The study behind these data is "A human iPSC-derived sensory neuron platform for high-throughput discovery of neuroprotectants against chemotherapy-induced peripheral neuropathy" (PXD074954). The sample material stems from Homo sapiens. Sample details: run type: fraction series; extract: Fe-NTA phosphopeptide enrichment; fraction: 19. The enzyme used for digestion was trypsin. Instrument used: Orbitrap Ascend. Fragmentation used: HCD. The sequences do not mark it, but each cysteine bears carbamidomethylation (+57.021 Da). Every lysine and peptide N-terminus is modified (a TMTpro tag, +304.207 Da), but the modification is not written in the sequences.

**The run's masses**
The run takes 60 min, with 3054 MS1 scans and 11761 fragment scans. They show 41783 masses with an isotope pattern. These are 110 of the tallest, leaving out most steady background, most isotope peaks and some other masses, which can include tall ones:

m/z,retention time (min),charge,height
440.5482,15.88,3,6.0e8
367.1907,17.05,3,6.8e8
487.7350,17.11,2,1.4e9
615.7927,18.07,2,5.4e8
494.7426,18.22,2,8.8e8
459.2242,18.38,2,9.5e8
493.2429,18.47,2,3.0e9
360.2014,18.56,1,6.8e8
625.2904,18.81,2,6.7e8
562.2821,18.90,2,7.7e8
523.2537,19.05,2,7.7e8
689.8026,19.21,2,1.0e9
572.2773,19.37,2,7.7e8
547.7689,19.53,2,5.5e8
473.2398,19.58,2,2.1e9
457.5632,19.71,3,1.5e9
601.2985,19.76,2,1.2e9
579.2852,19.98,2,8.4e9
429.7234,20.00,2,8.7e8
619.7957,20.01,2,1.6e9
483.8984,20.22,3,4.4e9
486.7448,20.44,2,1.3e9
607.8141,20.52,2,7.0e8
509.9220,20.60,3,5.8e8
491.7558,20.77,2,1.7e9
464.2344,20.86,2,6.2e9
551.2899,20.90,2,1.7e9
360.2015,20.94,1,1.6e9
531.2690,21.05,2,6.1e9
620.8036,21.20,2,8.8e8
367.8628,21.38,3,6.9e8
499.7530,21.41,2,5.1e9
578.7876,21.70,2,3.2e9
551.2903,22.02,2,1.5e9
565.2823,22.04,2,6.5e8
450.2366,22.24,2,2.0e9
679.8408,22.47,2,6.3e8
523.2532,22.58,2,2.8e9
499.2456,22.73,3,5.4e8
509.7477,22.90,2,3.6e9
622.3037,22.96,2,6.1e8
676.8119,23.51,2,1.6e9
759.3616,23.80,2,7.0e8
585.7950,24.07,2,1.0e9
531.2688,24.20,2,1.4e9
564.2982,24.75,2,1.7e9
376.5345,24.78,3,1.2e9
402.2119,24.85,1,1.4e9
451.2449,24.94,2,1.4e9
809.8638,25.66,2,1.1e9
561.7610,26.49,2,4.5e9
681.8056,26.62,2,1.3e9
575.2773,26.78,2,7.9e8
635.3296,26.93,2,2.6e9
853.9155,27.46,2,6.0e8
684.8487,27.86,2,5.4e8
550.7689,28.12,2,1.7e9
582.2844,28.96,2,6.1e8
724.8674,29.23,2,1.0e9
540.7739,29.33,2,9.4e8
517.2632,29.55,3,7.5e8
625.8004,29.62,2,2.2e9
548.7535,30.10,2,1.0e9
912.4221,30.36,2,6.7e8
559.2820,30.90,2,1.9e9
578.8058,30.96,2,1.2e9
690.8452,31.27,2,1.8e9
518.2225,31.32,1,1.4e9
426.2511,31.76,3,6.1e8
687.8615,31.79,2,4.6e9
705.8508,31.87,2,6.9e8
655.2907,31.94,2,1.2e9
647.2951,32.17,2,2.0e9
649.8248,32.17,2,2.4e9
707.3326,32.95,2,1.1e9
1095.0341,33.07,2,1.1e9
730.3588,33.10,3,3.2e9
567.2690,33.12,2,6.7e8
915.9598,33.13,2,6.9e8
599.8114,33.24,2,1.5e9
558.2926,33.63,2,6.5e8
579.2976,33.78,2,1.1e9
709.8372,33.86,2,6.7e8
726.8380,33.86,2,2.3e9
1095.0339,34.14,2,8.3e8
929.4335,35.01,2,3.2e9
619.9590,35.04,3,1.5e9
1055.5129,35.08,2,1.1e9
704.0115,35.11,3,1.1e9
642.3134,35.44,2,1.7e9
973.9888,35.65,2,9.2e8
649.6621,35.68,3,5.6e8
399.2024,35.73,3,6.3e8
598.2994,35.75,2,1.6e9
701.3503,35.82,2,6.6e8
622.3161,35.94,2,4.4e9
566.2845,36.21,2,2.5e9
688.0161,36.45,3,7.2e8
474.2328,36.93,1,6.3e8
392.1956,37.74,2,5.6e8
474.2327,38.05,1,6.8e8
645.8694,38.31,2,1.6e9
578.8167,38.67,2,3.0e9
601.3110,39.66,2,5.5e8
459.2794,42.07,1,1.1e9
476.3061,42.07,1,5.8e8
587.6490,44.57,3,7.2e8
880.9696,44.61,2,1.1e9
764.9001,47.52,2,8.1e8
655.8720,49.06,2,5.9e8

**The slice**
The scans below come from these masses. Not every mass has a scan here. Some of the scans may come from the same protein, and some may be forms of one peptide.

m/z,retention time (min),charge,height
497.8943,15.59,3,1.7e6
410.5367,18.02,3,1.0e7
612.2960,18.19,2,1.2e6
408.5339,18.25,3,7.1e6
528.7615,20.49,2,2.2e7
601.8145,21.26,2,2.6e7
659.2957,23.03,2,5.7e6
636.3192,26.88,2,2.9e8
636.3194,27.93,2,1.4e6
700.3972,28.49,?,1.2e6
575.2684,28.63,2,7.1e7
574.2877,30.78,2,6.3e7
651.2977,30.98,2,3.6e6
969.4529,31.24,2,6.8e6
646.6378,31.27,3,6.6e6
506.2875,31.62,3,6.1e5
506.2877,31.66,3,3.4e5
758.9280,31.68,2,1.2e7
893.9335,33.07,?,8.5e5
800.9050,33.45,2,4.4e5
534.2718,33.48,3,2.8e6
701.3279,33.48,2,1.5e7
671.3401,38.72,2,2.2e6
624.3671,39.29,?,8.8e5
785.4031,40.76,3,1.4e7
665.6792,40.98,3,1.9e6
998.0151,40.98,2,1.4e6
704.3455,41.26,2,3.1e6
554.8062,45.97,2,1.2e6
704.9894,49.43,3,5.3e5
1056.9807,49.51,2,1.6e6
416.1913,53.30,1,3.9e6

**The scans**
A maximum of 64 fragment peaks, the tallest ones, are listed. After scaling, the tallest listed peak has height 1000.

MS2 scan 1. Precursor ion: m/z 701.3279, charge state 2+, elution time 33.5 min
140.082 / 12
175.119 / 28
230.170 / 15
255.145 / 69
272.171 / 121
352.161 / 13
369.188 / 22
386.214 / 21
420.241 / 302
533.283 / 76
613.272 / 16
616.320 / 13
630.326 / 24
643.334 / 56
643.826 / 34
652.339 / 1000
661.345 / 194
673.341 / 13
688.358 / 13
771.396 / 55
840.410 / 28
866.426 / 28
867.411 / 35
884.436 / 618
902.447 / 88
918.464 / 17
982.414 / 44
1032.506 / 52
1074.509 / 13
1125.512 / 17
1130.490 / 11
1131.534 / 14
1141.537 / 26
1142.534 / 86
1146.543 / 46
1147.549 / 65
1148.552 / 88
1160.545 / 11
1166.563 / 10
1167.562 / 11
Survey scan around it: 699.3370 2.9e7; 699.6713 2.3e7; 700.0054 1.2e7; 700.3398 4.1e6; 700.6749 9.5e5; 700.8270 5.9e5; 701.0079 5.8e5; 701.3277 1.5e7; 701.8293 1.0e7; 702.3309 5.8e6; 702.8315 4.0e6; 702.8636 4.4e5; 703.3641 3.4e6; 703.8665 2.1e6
Likeliest peptide: DPNGT(ph)FNPR [99%]
Identified fragments:
* 175.119 = y1
* 255.145 = y2-NH3
* 272.171 = y2
* 369.188 = y3-NH3
* 386.214 = y3
* 420.241 = b1
* 533.283 = y4
* 616.320 = y5-H3PO4
* 652.339 = p-H3PO4²⁺
* 673.341 = y6-H3PO4
* 688.358 = b4
* 771.396 = b5-H3PO4
* 884.436 = y8-H3PO4
* 918.464 = b6-H3PO4
* 982.414 = y8
* 1032.506 = b7-H3PO4
* 1130.490 = b7

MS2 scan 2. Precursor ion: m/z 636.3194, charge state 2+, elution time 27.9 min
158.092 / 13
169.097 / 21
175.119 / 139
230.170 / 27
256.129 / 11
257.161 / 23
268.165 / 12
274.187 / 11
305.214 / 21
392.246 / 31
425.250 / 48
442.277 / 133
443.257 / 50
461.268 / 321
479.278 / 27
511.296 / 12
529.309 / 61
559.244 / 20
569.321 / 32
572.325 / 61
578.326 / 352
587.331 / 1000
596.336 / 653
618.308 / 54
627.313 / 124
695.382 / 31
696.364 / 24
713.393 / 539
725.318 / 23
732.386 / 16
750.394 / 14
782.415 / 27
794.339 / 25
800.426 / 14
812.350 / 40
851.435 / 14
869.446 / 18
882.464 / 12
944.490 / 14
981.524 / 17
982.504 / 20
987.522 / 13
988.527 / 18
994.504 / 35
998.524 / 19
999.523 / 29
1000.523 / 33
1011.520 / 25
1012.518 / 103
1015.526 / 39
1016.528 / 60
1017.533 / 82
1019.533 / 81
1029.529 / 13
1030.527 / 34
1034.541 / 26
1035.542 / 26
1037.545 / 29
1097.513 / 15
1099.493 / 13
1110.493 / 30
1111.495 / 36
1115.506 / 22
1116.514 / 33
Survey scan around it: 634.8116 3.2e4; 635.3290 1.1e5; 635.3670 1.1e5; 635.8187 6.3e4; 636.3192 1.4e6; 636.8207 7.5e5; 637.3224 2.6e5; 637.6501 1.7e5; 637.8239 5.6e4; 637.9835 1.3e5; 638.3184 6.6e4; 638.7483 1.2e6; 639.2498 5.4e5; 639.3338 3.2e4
Likeliest peptide: SS(ph)PSSPAVR [95%]
Identified fragments:
* 158.092 = y1-NH3
* 169.097 = internal PA
* 175.119 = y1
* 256.129 = internal SPA
* 257.161 = y2-NH3
* 268.165 = internal PAV
* 274.187 = y2
* 305.214 = intact tag
* 392.246 = b1
* 425.250 = y4-NH3
* 442.277 = y4
* 461.268 = b2-H3PO4
* 511.296 = y5-H2O
* 529.309 = y5
* 559.244 = b2
* 587.331 = p-H3PO4²⁺
* 627.313 = p-H2O²⁺
* 695.382 = y7-H2O
* 696.364 = y7-NH3
* 713.393 = y7
* 725.318 = b4-H2O
* 732.386 = b5-H3PO4
* 782.415 = y8-H3PO4
* 812.350 = b5-H2O
* 1097.513 = b8

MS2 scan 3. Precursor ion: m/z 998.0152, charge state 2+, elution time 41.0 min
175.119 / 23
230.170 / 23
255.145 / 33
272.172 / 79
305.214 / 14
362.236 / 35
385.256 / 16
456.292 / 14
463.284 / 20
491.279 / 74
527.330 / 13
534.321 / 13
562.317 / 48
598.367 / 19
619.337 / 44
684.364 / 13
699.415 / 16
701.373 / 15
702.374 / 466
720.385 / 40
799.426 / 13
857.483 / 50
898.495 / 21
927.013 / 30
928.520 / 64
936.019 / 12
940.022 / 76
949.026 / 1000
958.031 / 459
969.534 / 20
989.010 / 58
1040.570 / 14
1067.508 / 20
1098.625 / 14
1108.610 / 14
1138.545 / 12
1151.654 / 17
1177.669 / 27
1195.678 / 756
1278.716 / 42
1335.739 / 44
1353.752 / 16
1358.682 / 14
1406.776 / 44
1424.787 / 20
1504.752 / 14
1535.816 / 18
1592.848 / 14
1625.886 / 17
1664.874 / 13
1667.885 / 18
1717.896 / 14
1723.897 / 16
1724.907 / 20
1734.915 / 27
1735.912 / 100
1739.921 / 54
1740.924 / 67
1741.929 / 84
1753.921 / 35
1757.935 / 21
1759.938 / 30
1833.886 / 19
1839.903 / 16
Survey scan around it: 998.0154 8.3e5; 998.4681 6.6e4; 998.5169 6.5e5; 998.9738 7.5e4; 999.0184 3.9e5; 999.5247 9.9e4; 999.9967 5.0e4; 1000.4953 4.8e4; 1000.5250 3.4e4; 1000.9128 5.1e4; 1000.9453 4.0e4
Likeliest peptide: GEAGT(ph)PVAAGTTAAAIPR [99%]
Identified fragments:
* 175.119 = y1
* 255.145 = y2-NH3
* 272.172 = y2
* 305.214 = intact tag
* 362.236 = b1
* 385.256 = y3
* 456.292 = y4
* 463.284 = a2
* 491.279 = b2
* 527.330 = y5
* 534.321 = a3
* 562.317 = b3
* 598.367 = y6
* 619.337 = b4
* 699.415 = y7
* 702.374 = b5-H3PO4
* 799.426 = b6-H3PO4
* 857.483 = y9
* 898.495 = b7-H3PO4
* 928.520 = y10
* 949.026 = p-H3PO4²⁺
* 969.534 = b8-H3PO4
* 989.010 = p-H2O²⁺
* 1040.570 = b9-H3PO4
* 1067.508 = b8
* 1098.625 = y12
* 1138.545 = b9
* 1177.669 = y13-H2O
* 1195.678 = y13
* 1278.716 = y14-H3PO4
* 1335.739 = y15-H3PO4
* 1358.682 = y14-H2O
* 1406.776 = y16-H3PO4
* 1504.752 = y16
* 1535.816 = y17-H3PO4
* 1625.886 = b16-H3PO4

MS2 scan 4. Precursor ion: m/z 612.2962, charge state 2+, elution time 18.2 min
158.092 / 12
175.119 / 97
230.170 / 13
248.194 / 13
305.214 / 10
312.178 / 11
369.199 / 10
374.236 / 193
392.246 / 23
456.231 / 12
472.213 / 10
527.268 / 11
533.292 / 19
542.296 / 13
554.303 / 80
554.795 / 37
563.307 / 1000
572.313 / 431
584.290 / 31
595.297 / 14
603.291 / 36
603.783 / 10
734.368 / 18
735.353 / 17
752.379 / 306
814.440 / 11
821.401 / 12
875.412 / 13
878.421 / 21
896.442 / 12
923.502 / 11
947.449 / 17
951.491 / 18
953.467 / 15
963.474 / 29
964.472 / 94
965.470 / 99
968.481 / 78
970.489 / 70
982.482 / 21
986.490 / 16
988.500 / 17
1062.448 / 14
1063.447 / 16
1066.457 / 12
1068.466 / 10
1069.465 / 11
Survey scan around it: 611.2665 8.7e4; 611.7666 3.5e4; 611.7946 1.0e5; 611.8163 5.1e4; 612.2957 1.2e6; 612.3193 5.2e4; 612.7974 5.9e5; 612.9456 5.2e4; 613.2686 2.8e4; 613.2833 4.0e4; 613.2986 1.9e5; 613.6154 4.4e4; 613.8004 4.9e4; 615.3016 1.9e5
Likeliest peptide: S(ph)PAGASGHR [99%]
Identified fragments:
* 158.092 = y1-NH3
* 175.119 = y1
* 305.214 = intact tag
* 312.178 = y2
* 369.199 = y3
* 456.231 = y4
* 472.213 = b1
* 527.268 = y5
* 563.307 = p-H3PO4²⁺
* 584.290 = y6
* 603.291 = p-H2O²⁺
* 603.783 = p-NH3²⁺
* 734.368 = y8-H2O
* 735.353 = y8-NH3
* 752.379 = y8
* 814.440 = b7-H3PO4
* 951.491 = b8-H3PO4

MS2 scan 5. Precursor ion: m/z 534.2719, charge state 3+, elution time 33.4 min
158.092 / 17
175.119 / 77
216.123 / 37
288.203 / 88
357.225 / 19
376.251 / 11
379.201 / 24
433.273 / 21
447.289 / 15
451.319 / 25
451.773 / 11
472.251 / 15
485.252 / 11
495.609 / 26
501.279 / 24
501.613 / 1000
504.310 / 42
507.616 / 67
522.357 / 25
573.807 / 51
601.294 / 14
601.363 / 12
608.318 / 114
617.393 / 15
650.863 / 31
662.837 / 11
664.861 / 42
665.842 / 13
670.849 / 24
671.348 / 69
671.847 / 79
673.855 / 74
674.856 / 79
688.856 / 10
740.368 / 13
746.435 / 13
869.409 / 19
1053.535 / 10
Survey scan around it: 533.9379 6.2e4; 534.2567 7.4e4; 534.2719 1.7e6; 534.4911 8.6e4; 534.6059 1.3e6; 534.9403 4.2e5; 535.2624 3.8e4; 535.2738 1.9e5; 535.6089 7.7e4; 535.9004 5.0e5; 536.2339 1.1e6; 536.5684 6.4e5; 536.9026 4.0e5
Likeliest peptide: QALEREDS(ph)IR [99%]
Identified fragments:
* 158.092 = y1-NH3
* 175.119 = y1
* 288.203 = y2
* 357.225 = y3-H3PO4
* 379.201 = y6-H3PO4²⁺
* 433.273 = b1
* 451.773 = b5²⁺
* 472.251 = y4-H3PO4
* 501.613 = p-H3PO4³⁺
* 504.310 = b2
* 573.807 = b7²⁺
* 601.294 = y5-H3PO4
* 608.318 = b8-H3PO4²⁺
* 617.393 = b3
* 664.861 = b9-H3PO4²⁺
* 746.435 = b4

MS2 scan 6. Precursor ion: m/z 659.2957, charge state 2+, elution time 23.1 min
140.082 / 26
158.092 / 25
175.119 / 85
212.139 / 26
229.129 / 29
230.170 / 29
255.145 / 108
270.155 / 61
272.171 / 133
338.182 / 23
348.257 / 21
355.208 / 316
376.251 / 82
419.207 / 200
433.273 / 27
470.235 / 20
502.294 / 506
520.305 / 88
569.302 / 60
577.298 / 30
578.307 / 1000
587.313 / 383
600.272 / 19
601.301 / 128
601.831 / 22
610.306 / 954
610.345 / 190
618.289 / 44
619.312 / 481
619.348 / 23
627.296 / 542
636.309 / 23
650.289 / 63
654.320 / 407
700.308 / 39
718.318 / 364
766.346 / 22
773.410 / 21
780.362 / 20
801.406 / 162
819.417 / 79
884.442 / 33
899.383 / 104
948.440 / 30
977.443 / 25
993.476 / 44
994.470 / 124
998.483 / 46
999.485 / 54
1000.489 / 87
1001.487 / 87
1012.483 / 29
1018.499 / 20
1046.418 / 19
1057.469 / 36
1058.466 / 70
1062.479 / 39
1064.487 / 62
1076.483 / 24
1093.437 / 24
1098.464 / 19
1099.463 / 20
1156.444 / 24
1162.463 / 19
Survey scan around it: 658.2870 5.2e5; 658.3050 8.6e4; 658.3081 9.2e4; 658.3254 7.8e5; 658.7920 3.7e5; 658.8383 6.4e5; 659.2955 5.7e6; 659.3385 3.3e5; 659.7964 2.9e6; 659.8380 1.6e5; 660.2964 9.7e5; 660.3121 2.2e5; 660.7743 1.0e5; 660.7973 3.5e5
Likeliest peptide: AGS(ph)PSDM(ox)PR [99%]
Identified fragments:
* 158.092 = y1-NH3
* 175.119 = y1
* 255.145 = y2-NH3
* 272.171 = y2
* 348.257 = a1
* 355.208 = y3-CH4SO
* 376.251 = b1
* 419.207 = y3
* 433.273 = b2
* 470.235 = y4-CH4SO
* 502.294 = b3-H3PO4
* 600.272 = b3
* 610.306 = p-H3PO4²⁺
* 627.296 = p-CH4SO²⁺
* 650.289 = p-H2O²⁺
* 654.320 = y6-CH4SO
* 700.308 = y6-H2O
* 718.318 = y6
* 766.346 = b5-H2O
* 801.406 = b6-H3PO4
* 899.383 = b6
* 948.440 = b7-H3PO4
* 1046.418 = b7

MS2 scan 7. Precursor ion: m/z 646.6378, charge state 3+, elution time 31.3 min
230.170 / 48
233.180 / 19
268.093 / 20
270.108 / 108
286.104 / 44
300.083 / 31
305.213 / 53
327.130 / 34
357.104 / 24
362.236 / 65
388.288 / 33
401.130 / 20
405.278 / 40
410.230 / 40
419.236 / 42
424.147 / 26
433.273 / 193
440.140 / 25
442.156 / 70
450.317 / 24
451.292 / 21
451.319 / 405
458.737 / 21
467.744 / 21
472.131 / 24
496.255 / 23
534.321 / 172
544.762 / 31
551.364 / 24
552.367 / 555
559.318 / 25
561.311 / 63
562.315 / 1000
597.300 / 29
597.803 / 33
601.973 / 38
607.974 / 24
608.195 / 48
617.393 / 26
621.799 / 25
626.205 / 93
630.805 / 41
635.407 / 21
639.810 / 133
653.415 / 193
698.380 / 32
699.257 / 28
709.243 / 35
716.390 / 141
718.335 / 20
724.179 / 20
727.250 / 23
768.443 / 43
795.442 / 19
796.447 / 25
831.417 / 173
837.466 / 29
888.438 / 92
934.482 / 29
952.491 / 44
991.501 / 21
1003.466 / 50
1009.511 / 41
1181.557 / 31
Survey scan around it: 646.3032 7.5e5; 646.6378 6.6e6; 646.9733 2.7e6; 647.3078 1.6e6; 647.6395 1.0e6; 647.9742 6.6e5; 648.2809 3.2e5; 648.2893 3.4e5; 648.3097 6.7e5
Likeliest peptide: GAEPGDGDS(ph)DTTK [99%]
Identified fragments:
* 270.108 = internal PGD
* 305.213 = intact tag
* 327.130 = internal PGDG
* 362.236 = b1
* 405.278 = a2
* 419.236 = y5-H3PO4²⁺
* 433.273 = b2
* 442.156 = internal PGDGD
* 451.319 = y1
* 534.321 = a3
* 552.367 = y2
* 562.315 = b3
* 635.407 = y3-H2O
* 639.810 = y10-H3PO4²⁺
* 653.415 = y3
* 698.380 = b5-H2O
* 716.390 = b5
* 768.443 = y4
* 831.417 = b6
* 837.466 = y5-H3PO4
* 888.438 = b7
* 952.491 = y6-H3PO4
* 1003.466 = b8
* 1009.511 = y7-H3PO4
* 1181.557 = y9-H3PO4

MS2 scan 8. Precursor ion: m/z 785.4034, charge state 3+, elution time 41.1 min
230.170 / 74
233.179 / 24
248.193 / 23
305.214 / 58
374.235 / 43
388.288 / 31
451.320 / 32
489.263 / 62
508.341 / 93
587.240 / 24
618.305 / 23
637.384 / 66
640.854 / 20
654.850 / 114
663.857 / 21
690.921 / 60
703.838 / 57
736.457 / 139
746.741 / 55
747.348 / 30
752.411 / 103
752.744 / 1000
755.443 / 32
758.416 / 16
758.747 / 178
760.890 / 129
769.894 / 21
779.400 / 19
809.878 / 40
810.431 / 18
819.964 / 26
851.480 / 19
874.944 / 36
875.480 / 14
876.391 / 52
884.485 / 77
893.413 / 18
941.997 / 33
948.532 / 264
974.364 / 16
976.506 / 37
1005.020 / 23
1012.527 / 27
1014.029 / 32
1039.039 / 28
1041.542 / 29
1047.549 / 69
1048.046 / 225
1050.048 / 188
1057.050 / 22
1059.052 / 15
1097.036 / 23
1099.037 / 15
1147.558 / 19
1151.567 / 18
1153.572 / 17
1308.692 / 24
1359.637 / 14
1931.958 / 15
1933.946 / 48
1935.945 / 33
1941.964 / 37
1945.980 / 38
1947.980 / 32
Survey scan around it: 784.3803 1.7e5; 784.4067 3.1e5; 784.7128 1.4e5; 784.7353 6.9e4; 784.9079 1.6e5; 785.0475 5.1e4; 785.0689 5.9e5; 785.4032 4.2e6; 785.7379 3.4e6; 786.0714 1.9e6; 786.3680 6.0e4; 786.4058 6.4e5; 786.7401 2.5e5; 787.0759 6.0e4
Likeliest peptide: S(ph)DEEEKPDVEGK [99%]
Identified fragments:
* 305.214 = intact tag
* 451.320 = y1
* 489.263 = b2-H3PO4
* 508.341 = y2
* 587.240 = b2
* 618.305 = b3-H3PO4
* 637.384 = y3
* 654.850 = b6-H3PO4²⁺
* 690.921 = y7²⁺
* 703.838 = b6²⁺
* 736.457 = y4
* 747.348 = b4-H3PO4
* 752.744 = p-H3PO4³⁺
* 755.443 = y8²⁺
* 760.890 = b8-H3PO4²⁺
* 779.400 = p-H2O³⁺
* 809.878 = b8²⁺
* 810.431 = b9-H3PO4²⁺
* 819.964 = y9²⁺
* 851.480 = y5
* 874.944 = b10-H3PO4²⁺
* 875.480 = y10-H2O²⁺
* 876.391 = b5-H3PO4
* 884.485 = y10²⁺
* 941.997 = y11²⁺
* 948.532 = y6
* 974.364 = b5
* 1308.692 = b6-H3PO4

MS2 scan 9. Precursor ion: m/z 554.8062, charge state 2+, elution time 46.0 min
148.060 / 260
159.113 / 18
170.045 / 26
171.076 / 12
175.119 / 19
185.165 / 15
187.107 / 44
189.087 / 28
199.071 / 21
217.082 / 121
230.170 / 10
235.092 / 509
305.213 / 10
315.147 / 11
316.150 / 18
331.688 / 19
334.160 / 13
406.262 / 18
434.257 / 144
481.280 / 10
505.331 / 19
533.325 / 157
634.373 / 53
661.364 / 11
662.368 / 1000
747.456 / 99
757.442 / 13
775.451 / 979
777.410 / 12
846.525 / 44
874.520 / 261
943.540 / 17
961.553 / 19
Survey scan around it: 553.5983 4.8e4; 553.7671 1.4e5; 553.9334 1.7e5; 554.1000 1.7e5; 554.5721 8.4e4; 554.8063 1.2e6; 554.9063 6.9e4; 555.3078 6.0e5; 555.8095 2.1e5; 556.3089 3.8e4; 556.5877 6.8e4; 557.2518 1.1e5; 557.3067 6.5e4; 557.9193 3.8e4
Likeliest peptide: EVELVSE [99%]
Identified fragments:
* 148.060 = y1
* 159.113 = internal VS-CO
* 187.107 = internal VS
* 217.082 = y2-H2O
* 235.092 = y2
* 305.213 = intact tag
* 316.150 = y3-H2O
* 334.160 = y3
* 406.262 = a1
* 434.257 = b1
* 505.331 = a2
* 533.325 = b2
* 634.373 = a3
* 662.368 = b3
* 747.456 = a4
* 757.442 = b4-H2O
* 775.451 = b4
* 846.525 = a5
* 874.520 = b5
* 943.540 = b6-H2O
* 961.553 = b6

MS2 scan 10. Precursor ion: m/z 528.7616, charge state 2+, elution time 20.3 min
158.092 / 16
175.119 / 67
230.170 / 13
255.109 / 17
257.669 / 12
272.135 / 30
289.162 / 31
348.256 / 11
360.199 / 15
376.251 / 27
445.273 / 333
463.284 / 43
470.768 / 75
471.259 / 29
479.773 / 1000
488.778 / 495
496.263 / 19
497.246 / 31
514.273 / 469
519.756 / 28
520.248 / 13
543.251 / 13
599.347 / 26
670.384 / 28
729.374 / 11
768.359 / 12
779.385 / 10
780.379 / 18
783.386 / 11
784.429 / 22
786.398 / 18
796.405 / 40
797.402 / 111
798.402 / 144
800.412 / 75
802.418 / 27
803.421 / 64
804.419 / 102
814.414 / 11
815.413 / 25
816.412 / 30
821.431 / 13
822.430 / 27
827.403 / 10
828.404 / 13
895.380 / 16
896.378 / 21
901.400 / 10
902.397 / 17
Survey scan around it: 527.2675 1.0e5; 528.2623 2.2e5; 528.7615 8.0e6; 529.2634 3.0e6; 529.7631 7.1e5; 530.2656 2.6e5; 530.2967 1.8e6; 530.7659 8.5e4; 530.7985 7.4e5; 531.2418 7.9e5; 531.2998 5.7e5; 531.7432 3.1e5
Likeliest peptide: AS(ph)PGANR [99%]
Identified fragments:
* 158.092 = y1-NH3
* 175.119 = y1
* 272.135 = y2-NH3
* 289.162 = y2
* 348.256 = a1
* 360.199 = y3
* 376.251 = b1
* 445.273 = b2-H3PO4
* 479.773 = p-H3PO4²⁺
* 497.246 = y5-NH3
* 514.273 = y5
* 519.756 = p-H2O²⁺
* 520.248 = p-NH3²⁺
* 543.251 = b2
* 599.347 = b4-H3PO4
* 670.384 = b5-H3PO4
* 768.359 = b5
* 784.429 = b6-H3PO4

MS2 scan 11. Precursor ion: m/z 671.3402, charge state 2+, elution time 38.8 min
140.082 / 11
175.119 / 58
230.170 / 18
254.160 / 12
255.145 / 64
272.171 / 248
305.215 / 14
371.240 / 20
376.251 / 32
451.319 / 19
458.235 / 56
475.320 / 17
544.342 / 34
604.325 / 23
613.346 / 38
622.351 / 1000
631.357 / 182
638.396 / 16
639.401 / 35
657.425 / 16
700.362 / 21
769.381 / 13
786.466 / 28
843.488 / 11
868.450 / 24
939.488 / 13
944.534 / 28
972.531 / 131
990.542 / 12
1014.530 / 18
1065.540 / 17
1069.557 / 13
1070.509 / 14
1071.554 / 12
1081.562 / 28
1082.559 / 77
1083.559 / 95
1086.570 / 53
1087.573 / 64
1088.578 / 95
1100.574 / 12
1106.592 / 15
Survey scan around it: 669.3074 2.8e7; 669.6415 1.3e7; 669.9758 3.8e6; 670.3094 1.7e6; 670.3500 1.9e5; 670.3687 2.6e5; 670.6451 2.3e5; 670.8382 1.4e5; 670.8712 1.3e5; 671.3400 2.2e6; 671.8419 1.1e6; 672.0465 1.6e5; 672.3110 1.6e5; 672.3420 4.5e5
Likeliest peptide: AVS(ph)LEGEPR [99%]
Identified fragments:
* 175.119 = y1
* 254.160 = y2-H2O
* 255.145 = y2-NH3
* 272.171 = y2
* 305.215 = intact tag
* 376.251 = b1
* 458.235 = y4
* 475.320 = b2
* 544.342 = b3-H3PO4
* 622.351 = p-H3PO4²⁺
* 657.425 = b4-H3PO4
* 700.362 = y6
* 769.381 = y7-H3PO4
* 786.466 = b5-H3PO4
* 843.488 = b6-H3PO4
* 868.450 = y8-H3PO4
* 972.531 = b7-H3PO4
* 1070.509 = b7

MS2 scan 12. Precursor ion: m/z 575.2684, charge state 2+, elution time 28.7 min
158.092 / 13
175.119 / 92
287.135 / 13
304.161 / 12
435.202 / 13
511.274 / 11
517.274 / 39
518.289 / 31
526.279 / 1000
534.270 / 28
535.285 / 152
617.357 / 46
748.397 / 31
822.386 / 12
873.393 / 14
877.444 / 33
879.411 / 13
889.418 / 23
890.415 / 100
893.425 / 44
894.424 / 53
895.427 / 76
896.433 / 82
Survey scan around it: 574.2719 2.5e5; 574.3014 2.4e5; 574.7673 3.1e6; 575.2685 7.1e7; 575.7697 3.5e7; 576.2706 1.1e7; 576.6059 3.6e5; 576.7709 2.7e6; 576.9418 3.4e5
Likeliest peptide: S(ph)GSVMER [55%] / SGS(ph)VMER [40%]
Identified fragments (first sequence):
* 158.092 = y1-NH3
* 175.119 = y1
* 287.135 = y2-NH3
* 304.161 = y2
* 435.202 = y3
* 518.289 = b3-H3PO4
* 526.279 = p-H3PO4²⁺
* 534.270 = y4
* 617.357 = b4-H3PO4
* 748.397 = b5-H3PO4
* 877.444 = b6-H3PO4

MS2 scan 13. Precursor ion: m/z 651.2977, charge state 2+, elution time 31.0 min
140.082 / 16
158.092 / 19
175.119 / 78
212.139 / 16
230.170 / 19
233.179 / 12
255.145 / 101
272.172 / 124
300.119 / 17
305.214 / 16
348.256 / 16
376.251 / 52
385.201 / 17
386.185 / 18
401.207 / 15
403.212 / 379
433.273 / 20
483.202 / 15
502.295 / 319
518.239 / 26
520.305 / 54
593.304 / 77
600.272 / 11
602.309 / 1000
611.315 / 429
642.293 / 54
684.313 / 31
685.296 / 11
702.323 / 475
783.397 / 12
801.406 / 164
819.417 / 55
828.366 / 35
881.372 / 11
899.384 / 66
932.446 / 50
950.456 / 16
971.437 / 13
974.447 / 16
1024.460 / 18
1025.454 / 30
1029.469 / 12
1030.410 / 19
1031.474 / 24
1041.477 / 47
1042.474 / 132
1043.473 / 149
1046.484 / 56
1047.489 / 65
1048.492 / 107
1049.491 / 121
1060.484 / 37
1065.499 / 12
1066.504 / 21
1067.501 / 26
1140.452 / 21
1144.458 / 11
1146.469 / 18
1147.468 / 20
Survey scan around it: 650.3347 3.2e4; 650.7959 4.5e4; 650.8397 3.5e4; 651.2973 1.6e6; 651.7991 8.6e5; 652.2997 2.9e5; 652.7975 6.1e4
Relative to scan 6, this peptide measures about 16.00 Da lighter. Shared peaks include scan 6's b1, b2, b3, b6, y1 and y2. Shifted by that mass: scan 6's y3 to 403.212, y6 to 702.323.
Likeliest peptide: AGS(ph)PSDMPR [99%]
Identified fragments:
* 158.092 = y1-NH3
* 175.119 = y1
* 255.145 = y2-NH3
* 272.172 = y2
* 300.119 = internal PSD
* 305.214 = intact tag
* 348.256 = a1
* 376.251 = b1
* 385.201 = y3-H2O
* 386.185 = y3-NH3
* 403.212 = y3
* 433.273 = b2
* 502.295 = b3-H3PO4
* 518.239 = y4
* 600.272 = b3
* 602.309 = p-H3PO4²⁺
* 642.293 = p-H2O²⁺
* 684.313 = y6-H2O
* 685.296 = y6-NH3
* 702.323 = y6
* 801.406 = b6-H3PO4
* 828.366 = y8-H3PO4
* 881.372 = b6-H2O
* 899.384 = b6
* 932.446 = b7-H3PO4

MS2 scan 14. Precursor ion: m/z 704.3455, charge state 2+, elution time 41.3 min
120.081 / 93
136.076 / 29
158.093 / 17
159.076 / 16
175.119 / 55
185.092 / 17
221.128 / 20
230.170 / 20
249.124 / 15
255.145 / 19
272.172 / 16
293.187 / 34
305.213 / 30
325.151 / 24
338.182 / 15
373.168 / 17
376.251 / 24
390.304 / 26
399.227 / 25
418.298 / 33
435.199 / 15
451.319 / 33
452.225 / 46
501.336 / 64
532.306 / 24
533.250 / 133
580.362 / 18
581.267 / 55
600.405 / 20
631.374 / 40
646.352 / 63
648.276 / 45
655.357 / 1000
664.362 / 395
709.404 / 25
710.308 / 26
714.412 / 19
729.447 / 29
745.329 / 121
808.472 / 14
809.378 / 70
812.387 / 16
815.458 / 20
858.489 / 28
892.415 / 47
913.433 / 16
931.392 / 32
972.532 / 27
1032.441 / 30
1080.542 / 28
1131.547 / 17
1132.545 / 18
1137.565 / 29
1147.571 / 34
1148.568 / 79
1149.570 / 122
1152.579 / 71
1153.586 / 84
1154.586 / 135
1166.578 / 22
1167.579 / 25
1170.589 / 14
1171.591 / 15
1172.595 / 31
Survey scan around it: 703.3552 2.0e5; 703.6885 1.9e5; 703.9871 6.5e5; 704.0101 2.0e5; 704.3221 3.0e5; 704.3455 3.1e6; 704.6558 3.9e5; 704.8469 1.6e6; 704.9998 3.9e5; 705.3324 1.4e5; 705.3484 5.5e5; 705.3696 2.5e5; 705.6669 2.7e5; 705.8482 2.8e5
Likeliest peptide: LT(ph)VEENYR [99%]
Identified fragments:
* 136.076 = immonium Y
* 158.093 = y1-NH3
* 175.119 = y1
* 305.213 = intact tag
* 338.182 = y2
* 390.304 = a1
* 418.298 = b1
* 435.199 = y3-NH3
* 452.225 = y3
* 501.336 = b2-H3PO4
* 581.267 = y4
* 600.405 = b3-H3PO4
* 655.357 = p-H3PO4²⁺
* 710.308 = y5
* 729.447 = b4-H3PO4
* 809.378 = y6
* 858.489 = b5-H3PO4
* 892.415 = y7-H3PO4
* 972.532 = b6-H3PO4

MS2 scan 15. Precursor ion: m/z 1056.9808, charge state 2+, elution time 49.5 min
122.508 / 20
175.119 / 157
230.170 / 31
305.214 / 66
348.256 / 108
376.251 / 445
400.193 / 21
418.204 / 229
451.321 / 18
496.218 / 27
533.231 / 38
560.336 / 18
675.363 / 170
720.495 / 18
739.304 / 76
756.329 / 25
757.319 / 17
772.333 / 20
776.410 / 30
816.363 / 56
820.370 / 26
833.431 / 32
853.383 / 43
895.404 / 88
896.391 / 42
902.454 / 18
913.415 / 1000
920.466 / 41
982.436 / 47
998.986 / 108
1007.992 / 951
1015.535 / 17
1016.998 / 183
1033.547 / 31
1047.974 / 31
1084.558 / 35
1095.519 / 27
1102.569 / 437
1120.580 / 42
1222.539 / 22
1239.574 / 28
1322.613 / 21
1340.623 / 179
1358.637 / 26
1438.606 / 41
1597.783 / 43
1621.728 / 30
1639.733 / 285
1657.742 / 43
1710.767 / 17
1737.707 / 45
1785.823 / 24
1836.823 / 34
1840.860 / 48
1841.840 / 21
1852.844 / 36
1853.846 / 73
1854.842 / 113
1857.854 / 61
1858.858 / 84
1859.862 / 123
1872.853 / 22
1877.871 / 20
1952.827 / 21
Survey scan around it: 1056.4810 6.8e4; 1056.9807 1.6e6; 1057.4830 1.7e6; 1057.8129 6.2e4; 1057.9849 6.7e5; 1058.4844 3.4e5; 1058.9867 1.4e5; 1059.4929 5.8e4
Likeliest peptide: APSDTGSLS(ph)PPWDQDR [99%]
Identified fragments:
* 175.119 = y1
* 305.214 = intact tag
* 348.256 = a1
* 376.251 = b1
* 400.193 = y3-H2O
* 418.204 = y3
* 496.218 = internal PPWD
* 533.231 = y4
* 560.336 = b3
* 675.363 = b4
* 739.304 = internal PPWDQD
* 776.410 = b5
* 816.363 = y6
* 820.370 = y15-H3PO4²⁺
* 833.431 = b6
* 895.404 = y7-H2O
* 896.391 = y7-NH3
* 902.454 = b7-H2O
* 913.415 = y7
* 920.466 = b7
* 982.436 = y8-H3PO4
* 1007.992 = p-H3PO4²⁺
* 1015.535 = b8-H2O
* 1033.547 = b8
* 1047.974 = p-H2O²⁺
* 1095.519 = y9-H3PO4
* 1102.569 = b9-H3PO4
* 1239.574 = y11-H3PO4
* 1340.623 = y12-H3PO4
* 1438.606 = y12
* 1597.783 = b13-H3PO4
* 1639.733 = y15-H3PO4
* 1737.707 = y15
* 1840.860 = b15-H3PO4

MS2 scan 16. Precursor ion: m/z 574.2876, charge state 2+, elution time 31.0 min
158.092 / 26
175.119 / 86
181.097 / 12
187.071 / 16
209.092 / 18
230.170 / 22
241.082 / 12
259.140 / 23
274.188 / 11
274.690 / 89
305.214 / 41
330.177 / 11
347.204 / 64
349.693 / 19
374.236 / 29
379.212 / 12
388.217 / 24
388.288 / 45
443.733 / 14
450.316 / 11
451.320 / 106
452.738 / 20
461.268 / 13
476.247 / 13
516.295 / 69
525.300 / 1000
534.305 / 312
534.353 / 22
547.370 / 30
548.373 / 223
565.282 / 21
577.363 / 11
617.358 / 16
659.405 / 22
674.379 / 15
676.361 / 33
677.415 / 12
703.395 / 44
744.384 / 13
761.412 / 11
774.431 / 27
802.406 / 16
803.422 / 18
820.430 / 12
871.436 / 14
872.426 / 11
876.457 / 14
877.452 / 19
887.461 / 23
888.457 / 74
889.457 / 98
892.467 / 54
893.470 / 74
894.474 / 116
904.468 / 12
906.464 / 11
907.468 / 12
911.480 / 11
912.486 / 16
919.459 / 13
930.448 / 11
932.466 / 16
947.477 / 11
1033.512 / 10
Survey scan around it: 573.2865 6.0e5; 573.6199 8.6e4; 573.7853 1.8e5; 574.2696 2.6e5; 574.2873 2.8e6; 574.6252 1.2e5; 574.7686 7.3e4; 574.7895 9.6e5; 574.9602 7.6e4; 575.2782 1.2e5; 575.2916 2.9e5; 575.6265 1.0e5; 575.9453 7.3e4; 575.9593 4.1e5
Likeliest peptide: S(ph)SLEATR [95%]
Identified fragments:
* 158.092 = y1-NH3
* 175.119 = y1
* 259.140 = y2-NH3
* 305.214 = intact tag
* 330.177 = y3-NH3
* 347.204 = y3
* 461.268 = b2-H3PO4
* 476.247 = y4
* 525.300 = p-H3PO4²⁺
* 565.282 = p-H2O²⁺
* 676.361 = y6
* 703.395 = b4-H3PO4
* 774.431 = b5-H3PO4

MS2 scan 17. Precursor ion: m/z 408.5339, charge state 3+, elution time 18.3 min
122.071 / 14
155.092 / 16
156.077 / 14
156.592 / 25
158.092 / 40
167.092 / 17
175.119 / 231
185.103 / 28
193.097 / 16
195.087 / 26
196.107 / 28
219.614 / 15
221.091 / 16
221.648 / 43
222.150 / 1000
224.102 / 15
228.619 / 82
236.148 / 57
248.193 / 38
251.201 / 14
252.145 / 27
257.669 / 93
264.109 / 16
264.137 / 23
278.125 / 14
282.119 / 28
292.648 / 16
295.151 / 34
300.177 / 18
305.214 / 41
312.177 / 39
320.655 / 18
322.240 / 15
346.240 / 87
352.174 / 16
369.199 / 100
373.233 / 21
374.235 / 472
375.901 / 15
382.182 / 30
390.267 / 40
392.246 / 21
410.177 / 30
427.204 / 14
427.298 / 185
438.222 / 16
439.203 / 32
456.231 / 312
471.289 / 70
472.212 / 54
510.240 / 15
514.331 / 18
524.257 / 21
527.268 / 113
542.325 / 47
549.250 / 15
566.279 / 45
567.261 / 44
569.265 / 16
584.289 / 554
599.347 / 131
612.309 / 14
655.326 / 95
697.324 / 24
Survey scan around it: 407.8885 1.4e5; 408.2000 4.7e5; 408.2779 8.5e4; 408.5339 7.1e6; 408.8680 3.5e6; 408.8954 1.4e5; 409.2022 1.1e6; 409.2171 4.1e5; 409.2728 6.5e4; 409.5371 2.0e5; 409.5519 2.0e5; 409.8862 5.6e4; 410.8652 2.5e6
The same neutral mass as scan 4, at another charge and at about the same time. Shared peaks include that scan's b1, y1, y2, y3, y4, y5 and y6.
Likeliest peptide: S(ph)PAGASGHR [99%]
Identified fragments:
* 156.592 = y2²⁺
* 158.092 = y1-NH3
* 167.092 = internal GH-CO
* 175.119 = y1
* 185.103 = y3²⁺
* 195.087 = internal GH
* 219.614 = y4-H2O²⁺
* 228.619 = y4²⁺
* 264.109 = internal SGH-H2O
* 264.137 = y5²⁺
* 282.119 = internal SGH
* 292.648 = y6²⁺
* 295.151 = y2-NH3
* 305.214 = intact tag
* 312.177 = y2
* 352.174 = y3-NH3
* 369.199 = y3
* 438.222 = y4-H2O
* 439.203 = y4-NH3
* 456.231 = y4
* 471.289 = b2-H3PO4
* 472.212 = b1
* 510.240 = y5-NH3
* 527.268 = y5
* 542.325 = b3-H3PO4
* 566.279 = y6-H2O
* 567.261 = y6-NH3
* 569.265 = b2
* 584.289 = y6
* 599.347 = b4-H3PO4
* 612.309 = a3
* 655.326 = y7
* 697.324 = b4

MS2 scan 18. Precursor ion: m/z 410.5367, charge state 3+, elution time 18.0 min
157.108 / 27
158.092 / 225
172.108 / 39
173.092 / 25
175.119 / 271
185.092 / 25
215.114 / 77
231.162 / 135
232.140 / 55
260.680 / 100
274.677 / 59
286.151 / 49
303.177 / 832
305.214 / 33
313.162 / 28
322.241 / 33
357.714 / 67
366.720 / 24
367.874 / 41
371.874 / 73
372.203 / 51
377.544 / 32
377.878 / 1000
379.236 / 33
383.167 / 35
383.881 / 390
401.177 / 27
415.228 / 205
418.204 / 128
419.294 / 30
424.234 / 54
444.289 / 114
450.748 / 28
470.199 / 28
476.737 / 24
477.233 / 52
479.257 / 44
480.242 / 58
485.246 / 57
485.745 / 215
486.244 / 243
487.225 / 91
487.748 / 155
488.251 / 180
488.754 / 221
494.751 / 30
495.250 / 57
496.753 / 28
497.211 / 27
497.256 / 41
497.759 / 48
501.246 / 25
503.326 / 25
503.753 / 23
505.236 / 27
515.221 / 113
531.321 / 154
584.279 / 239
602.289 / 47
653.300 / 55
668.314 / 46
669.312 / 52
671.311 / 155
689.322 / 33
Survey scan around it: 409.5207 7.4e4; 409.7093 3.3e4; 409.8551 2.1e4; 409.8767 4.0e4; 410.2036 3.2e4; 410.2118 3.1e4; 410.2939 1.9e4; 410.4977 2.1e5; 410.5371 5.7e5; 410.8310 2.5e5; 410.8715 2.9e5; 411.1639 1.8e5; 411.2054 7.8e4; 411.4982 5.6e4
Likeliest peptide: RSPS(ph)DAGR [65%] / RS(ph)PSDAGR [30%]
Identified fragments (first sequence):
* 157.108 = y1-H2O
* 158.092 = y1-NH3
* 175.119 = y1
* 185.092 = internal SP
* 215.114 = y2-NH3
* 231.162 = b1²⁺
* 232.140 = y2
* 274.677 = b2²⁺
* 286.151 = y3-NH3
* 303.177 = y3
* 305.214 = intact tag
* 357.714 = b4-H3PO4²⁺
* 377.878 = p-H3PO4³⁺
* 401.177 = y4-NH3
* 415.228 = b5-H3PO4²⁺
* 418.204 = y4
* 450.748 = b6-H3PO4²⁺
* 479.257 = b7-H3PO4²⁺
* 487.225 = y5-H3PO4
* 531.321 = b2-NH3
* 584.279 = y6-H3PO4
* 671.311 = y7-H3PO4

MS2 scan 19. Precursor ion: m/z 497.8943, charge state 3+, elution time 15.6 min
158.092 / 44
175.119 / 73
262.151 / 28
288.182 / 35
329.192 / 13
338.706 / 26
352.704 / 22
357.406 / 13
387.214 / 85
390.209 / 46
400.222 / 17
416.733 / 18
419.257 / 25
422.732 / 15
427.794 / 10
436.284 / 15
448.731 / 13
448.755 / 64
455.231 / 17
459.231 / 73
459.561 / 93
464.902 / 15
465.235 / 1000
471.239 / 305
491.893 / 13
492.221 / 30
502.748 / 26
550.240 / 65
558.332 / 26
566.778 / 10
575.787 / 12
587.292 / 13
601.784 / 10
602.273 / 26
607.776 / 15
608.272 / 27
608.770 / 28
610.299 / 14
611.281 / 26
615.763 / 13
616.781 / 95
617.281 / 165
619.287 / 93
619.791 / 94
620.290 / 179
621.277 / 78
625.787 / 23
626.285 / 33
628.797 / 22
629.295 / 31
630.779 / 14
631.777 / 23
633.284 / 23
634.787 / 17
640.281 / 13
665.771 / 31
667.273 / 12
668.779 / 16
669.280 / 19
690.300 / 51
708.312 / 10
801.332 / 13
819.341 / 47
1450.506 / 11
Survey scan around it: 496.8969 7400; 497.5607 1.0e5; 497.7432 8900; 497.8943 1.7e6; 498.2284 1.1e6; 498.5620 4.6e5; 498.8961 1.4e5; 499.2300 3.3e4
Likeliest peptide: NRES(ph)ACQSR [99%]
Identified fragments:
* 158.092 = y1-NH3
* 175.119 = y1
* 262.151 = y2
* 288.182 = b2²⁺
* 352.704 = b3²⁺
* 387.214 = b4-H3PO4²⁺
* 390.209 = y3
* 419.257 = b1
* 422.732 = b5-H3PO4²⁺
* 465.235 = p-H3PO4³⁺
* 491.893 = p-H2O³⁺
* 492.221 = p-NH3³⁺
* 502.748 = b6-H3PO4²⁺
* 550.240 = y4
* 558.332 = b2-NH3
* 566.778 = b7-H3PO4²⁺
* 610.299 = b8-H3PO4²⁺
* 615.763 = b7²⁺
* 621.277 = y5
* 690.300 = y6-H3PO4
* 819.341 = y7-H3PO4

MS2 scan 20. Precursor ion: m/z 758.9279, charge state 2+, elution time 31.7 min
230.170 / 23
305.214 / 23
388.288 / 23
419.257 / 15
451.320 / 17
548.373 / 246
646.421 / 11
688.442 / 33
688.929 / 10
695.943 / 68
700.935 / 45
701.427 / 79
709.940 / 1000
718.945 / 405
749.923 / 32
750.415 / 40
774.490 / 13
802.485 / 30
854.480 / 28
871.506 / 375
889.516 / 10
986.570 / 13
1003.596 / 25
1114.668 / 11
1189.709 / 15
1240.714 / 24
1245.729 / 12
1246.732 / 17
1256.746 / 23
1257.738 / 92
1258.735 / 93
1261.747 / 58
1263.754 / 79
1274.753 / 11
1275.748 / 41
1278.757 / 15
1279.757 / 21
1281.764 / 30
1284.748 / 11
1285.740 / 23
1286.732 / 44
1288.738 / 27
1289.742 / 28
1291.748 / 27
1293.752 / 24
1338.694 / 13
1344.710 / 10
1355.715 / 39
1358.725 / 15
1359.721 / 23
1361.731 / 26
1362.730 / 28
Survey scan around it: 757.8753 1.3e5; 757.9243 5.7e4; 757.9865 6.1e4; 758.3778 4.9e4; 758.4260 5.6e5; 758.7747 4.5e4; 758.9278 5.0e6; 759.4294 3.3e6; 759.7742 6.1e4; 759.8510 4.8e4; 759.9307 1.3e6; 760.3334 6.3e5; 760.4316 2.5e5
Likeliest peptide: NLRNS(ph)PK [99%]
Identified fragments:
* 305.214 = intact tag
* 419.257 = b1
* 451.320 = y1
* 548.373 = y2
* 688.442 = b3
* 709.940 = p-H3PO4²⁺
* 749.923 = p-H2O²⁺
* 750.415 = p-NH3²⁺
* 774.490 = a4
* 802.485 = b4
* 871.506 = b5-H3PO4

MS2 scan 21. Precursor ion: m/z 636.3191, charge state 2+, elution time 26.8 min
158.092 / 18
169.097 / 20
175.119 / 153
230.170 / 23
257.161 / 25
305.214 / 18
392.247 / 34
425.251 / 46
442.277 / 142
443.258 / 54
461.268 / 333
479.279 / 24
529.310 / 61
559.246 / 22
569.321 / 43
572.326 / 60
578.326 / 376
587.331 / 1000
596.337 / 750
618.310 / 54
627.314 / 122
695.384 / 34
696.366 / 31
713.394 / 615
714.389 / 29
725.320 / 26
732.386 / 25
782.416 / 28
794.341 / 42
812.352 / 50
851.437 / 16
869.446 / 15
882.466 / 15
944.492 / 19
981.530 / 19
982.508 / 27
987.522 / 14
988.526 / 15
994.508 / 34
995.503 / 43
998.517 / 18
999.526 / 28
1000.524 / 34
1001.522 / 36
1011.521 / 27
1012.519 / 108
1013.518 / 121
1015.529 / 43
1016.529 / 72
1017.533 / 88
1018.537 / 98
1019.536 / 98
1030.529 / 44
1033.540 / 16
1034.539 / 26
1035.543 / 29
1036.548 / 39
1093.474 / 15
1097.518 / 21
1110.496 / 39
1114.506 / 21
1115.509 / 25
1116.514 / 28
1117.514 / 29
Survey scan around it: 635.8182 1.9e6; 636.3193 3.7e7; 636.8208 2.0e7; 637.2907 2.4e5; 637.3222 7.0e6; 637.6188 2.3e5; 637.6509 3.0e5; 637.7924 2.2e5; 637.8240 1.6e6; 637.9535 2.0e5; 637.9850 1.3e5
Same precursor as scan 2. Shared peaks include that scan's b1, b2, b8, y1, y4, y5 and y7.
Likeliest peptide: SS(ph)PSSPAVR [99%]
Identified fragments:
* 158.092 = y1-NH3
* 169.097 = internal PA
* 175.119 = y1
* 257.161 = y2-NH3
* 305.214 = intact tag
* 392.247 = b1
* 425.251 = y4-NH3
* 442.277 = y4
* 461.268 = b2-H3PO4
* 529.310 = y5
* 559.246 = b2
* 587.331 = p-H3PO4²⁺
* 627.314 = p-H2O²⁺
* 695.384 = y7-H2O
* 696.366 = y7-NH3
* 713.394 = y7
* 725.320 = b4-H2O
* 732.386 = b5-H3PO4
* 782.416 = y8-H3PO4
* 812.352 = b5-H2O
* 1097.518 = b8

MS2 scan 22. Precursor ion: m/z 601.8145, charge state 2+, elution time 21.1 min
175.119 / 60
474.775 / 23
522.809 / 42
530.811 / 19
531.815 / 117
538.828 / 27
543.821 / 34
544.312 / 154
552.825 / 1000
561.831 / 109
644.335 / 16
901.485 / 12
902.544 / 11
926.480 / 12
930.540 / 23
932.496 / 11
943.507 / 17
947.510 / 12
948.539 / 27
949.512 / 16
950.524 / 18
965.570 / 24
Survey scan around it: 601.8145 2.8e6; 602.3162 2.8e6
Likeliest peptide: RAS(ph)VTER [60%] / RASVT(ph)ER [25%]
Identified fragments (first sequence):
* 175.119 = y1
* 552.825 = p-H3PO4²⁺
* 644.335 = y6-H3PO4
* 930.540 = b6-H3PO4

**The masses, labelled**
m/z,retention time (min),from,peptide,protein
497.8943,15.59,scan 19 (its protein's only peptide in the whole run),NRES(ph)ACQSR,ATF6 (or a close relative) (rests on one peptide)
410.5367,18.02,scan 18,RSPS(ph)DAGR (site uncertain),NAV2
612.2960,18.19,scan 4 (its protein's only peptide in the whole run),S(ph)PAGASGHR,HABP4 (rests on one peptide)
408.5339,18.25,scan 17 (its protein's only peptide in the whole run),S(ph)PAGASGHR,HABP4 (rests on one peptide)
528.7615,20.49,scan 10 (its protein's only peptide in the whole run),AS(ph)PGANR,DNAJC30 (rests on one peptide)
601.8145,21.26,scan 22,RAS(ph)VTER (site uncertain),NAV2
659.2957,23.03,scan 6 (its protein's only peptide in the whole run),AGS(ph)PSDM(ox)PR,IL17RD (rests on one peptide)
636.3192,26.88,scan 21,SS(ph)PSSPAVR,TRAPPC14
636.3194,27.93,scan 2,SS(ph)PSSPAVR,TRAPPC14
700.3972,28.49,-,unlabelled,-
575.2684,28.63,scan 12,S(ph)GSVMER (site uncertain),TRAPPC14
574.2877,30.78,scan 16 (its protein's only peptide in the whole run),S(ph)SLEATR,MACF1 (rests on one peptide)
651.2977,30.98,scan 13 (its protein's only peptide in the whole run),AGS(ph)PSDMPR,IL17RD (rests on one peptide)
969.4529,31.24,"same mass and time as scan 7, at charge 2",GAEPGDGDS(ph)DTTK,DKC1
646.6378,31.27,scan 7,GAEPGDGDS(ph)DTTK,DKC1
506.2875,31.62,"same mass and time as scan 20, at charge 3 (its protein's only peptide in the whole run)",NLRNS(ph)PK,CORO2B (rests on one peptide)
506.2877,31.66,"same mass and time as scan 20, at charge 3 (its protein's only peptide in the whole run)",NLRNS(ph)PK,CORO2B (rests on one peptide)
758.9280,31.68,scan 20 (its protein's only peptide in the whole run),NLRNS(ph)PK,CORO2B (rests on one peptide)
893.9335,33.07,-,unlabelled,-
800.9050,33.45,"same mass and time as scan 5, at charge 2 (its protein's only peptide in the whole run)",QALEREDS(ph)IR,ANKRD50 (rests on one peptide)
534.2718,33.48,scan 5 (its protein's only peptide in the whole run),QALEREDS(ph)IR,ANKRD50 (rests on one peptide)
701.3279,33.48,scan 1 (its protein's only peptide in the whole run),DPNGT(ph)FNPR,PLCD1 (rests on one peptide)
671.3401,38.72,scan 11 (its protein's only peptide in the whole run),AVS(ph)LEGEPR,DLG2 (rests on one peptide)
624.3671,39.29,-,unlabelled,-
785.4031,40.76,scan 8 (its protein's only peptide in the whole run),S(ph)DEEEKPDVEGK,TCEAL3 (rests on one peptide)
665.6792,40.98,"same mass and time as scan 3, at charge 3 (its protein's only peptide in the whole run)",GEAGT(ph)PVAAGTTAAAIPR,NUMBL (rests on one peptide)
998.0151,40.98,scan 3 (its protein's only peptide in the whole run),GEAGT(ph)PVAAGTTAAAIPR,NUMBL (rests on one peptide)
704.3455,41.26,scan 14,LT(ph)VEENYR,MIA2 (or a close relative)
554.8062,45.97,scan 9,EVELVSE,DKC1
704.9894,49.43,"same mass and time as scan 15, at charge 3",APSDTGSLS(ph)PPWDQDR,MIA2
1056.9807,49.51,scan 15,APSDTGSLS(ph)PPWDQDR,MIA2
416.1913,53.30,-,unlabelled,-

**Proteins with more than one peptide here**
- Scans 2, 12 and 21: 2 peptides of Trafficking protein particle complex subunit 14 (TRAPPC14, Q8WVR3). These scans cover residues 494-502 and 531-537 of its 580 residues.
- Scans 7 and 9: 2 peptides of H/ACA ribonucleoprotein complex subunit DKC1 (DKC1, O60832). These scans cover residues 486-498 and 508-514 of its 514 residues.
- Scans 14 and 15: 2 peptides of Melanoma inhibitory activity protein 2 (MIA2, Q96PC5). These scans cover residues 1008-1015 and 1196-1211 of its 1412 residues. 1 of the peptides could also come from a close relative.
- Scans 18 and 22: 2 peptides of Neuron navigator 2 (NAV2, Q8IVL1). These scans cover residues 530-536 and 1112-1119 of its 2488 residues.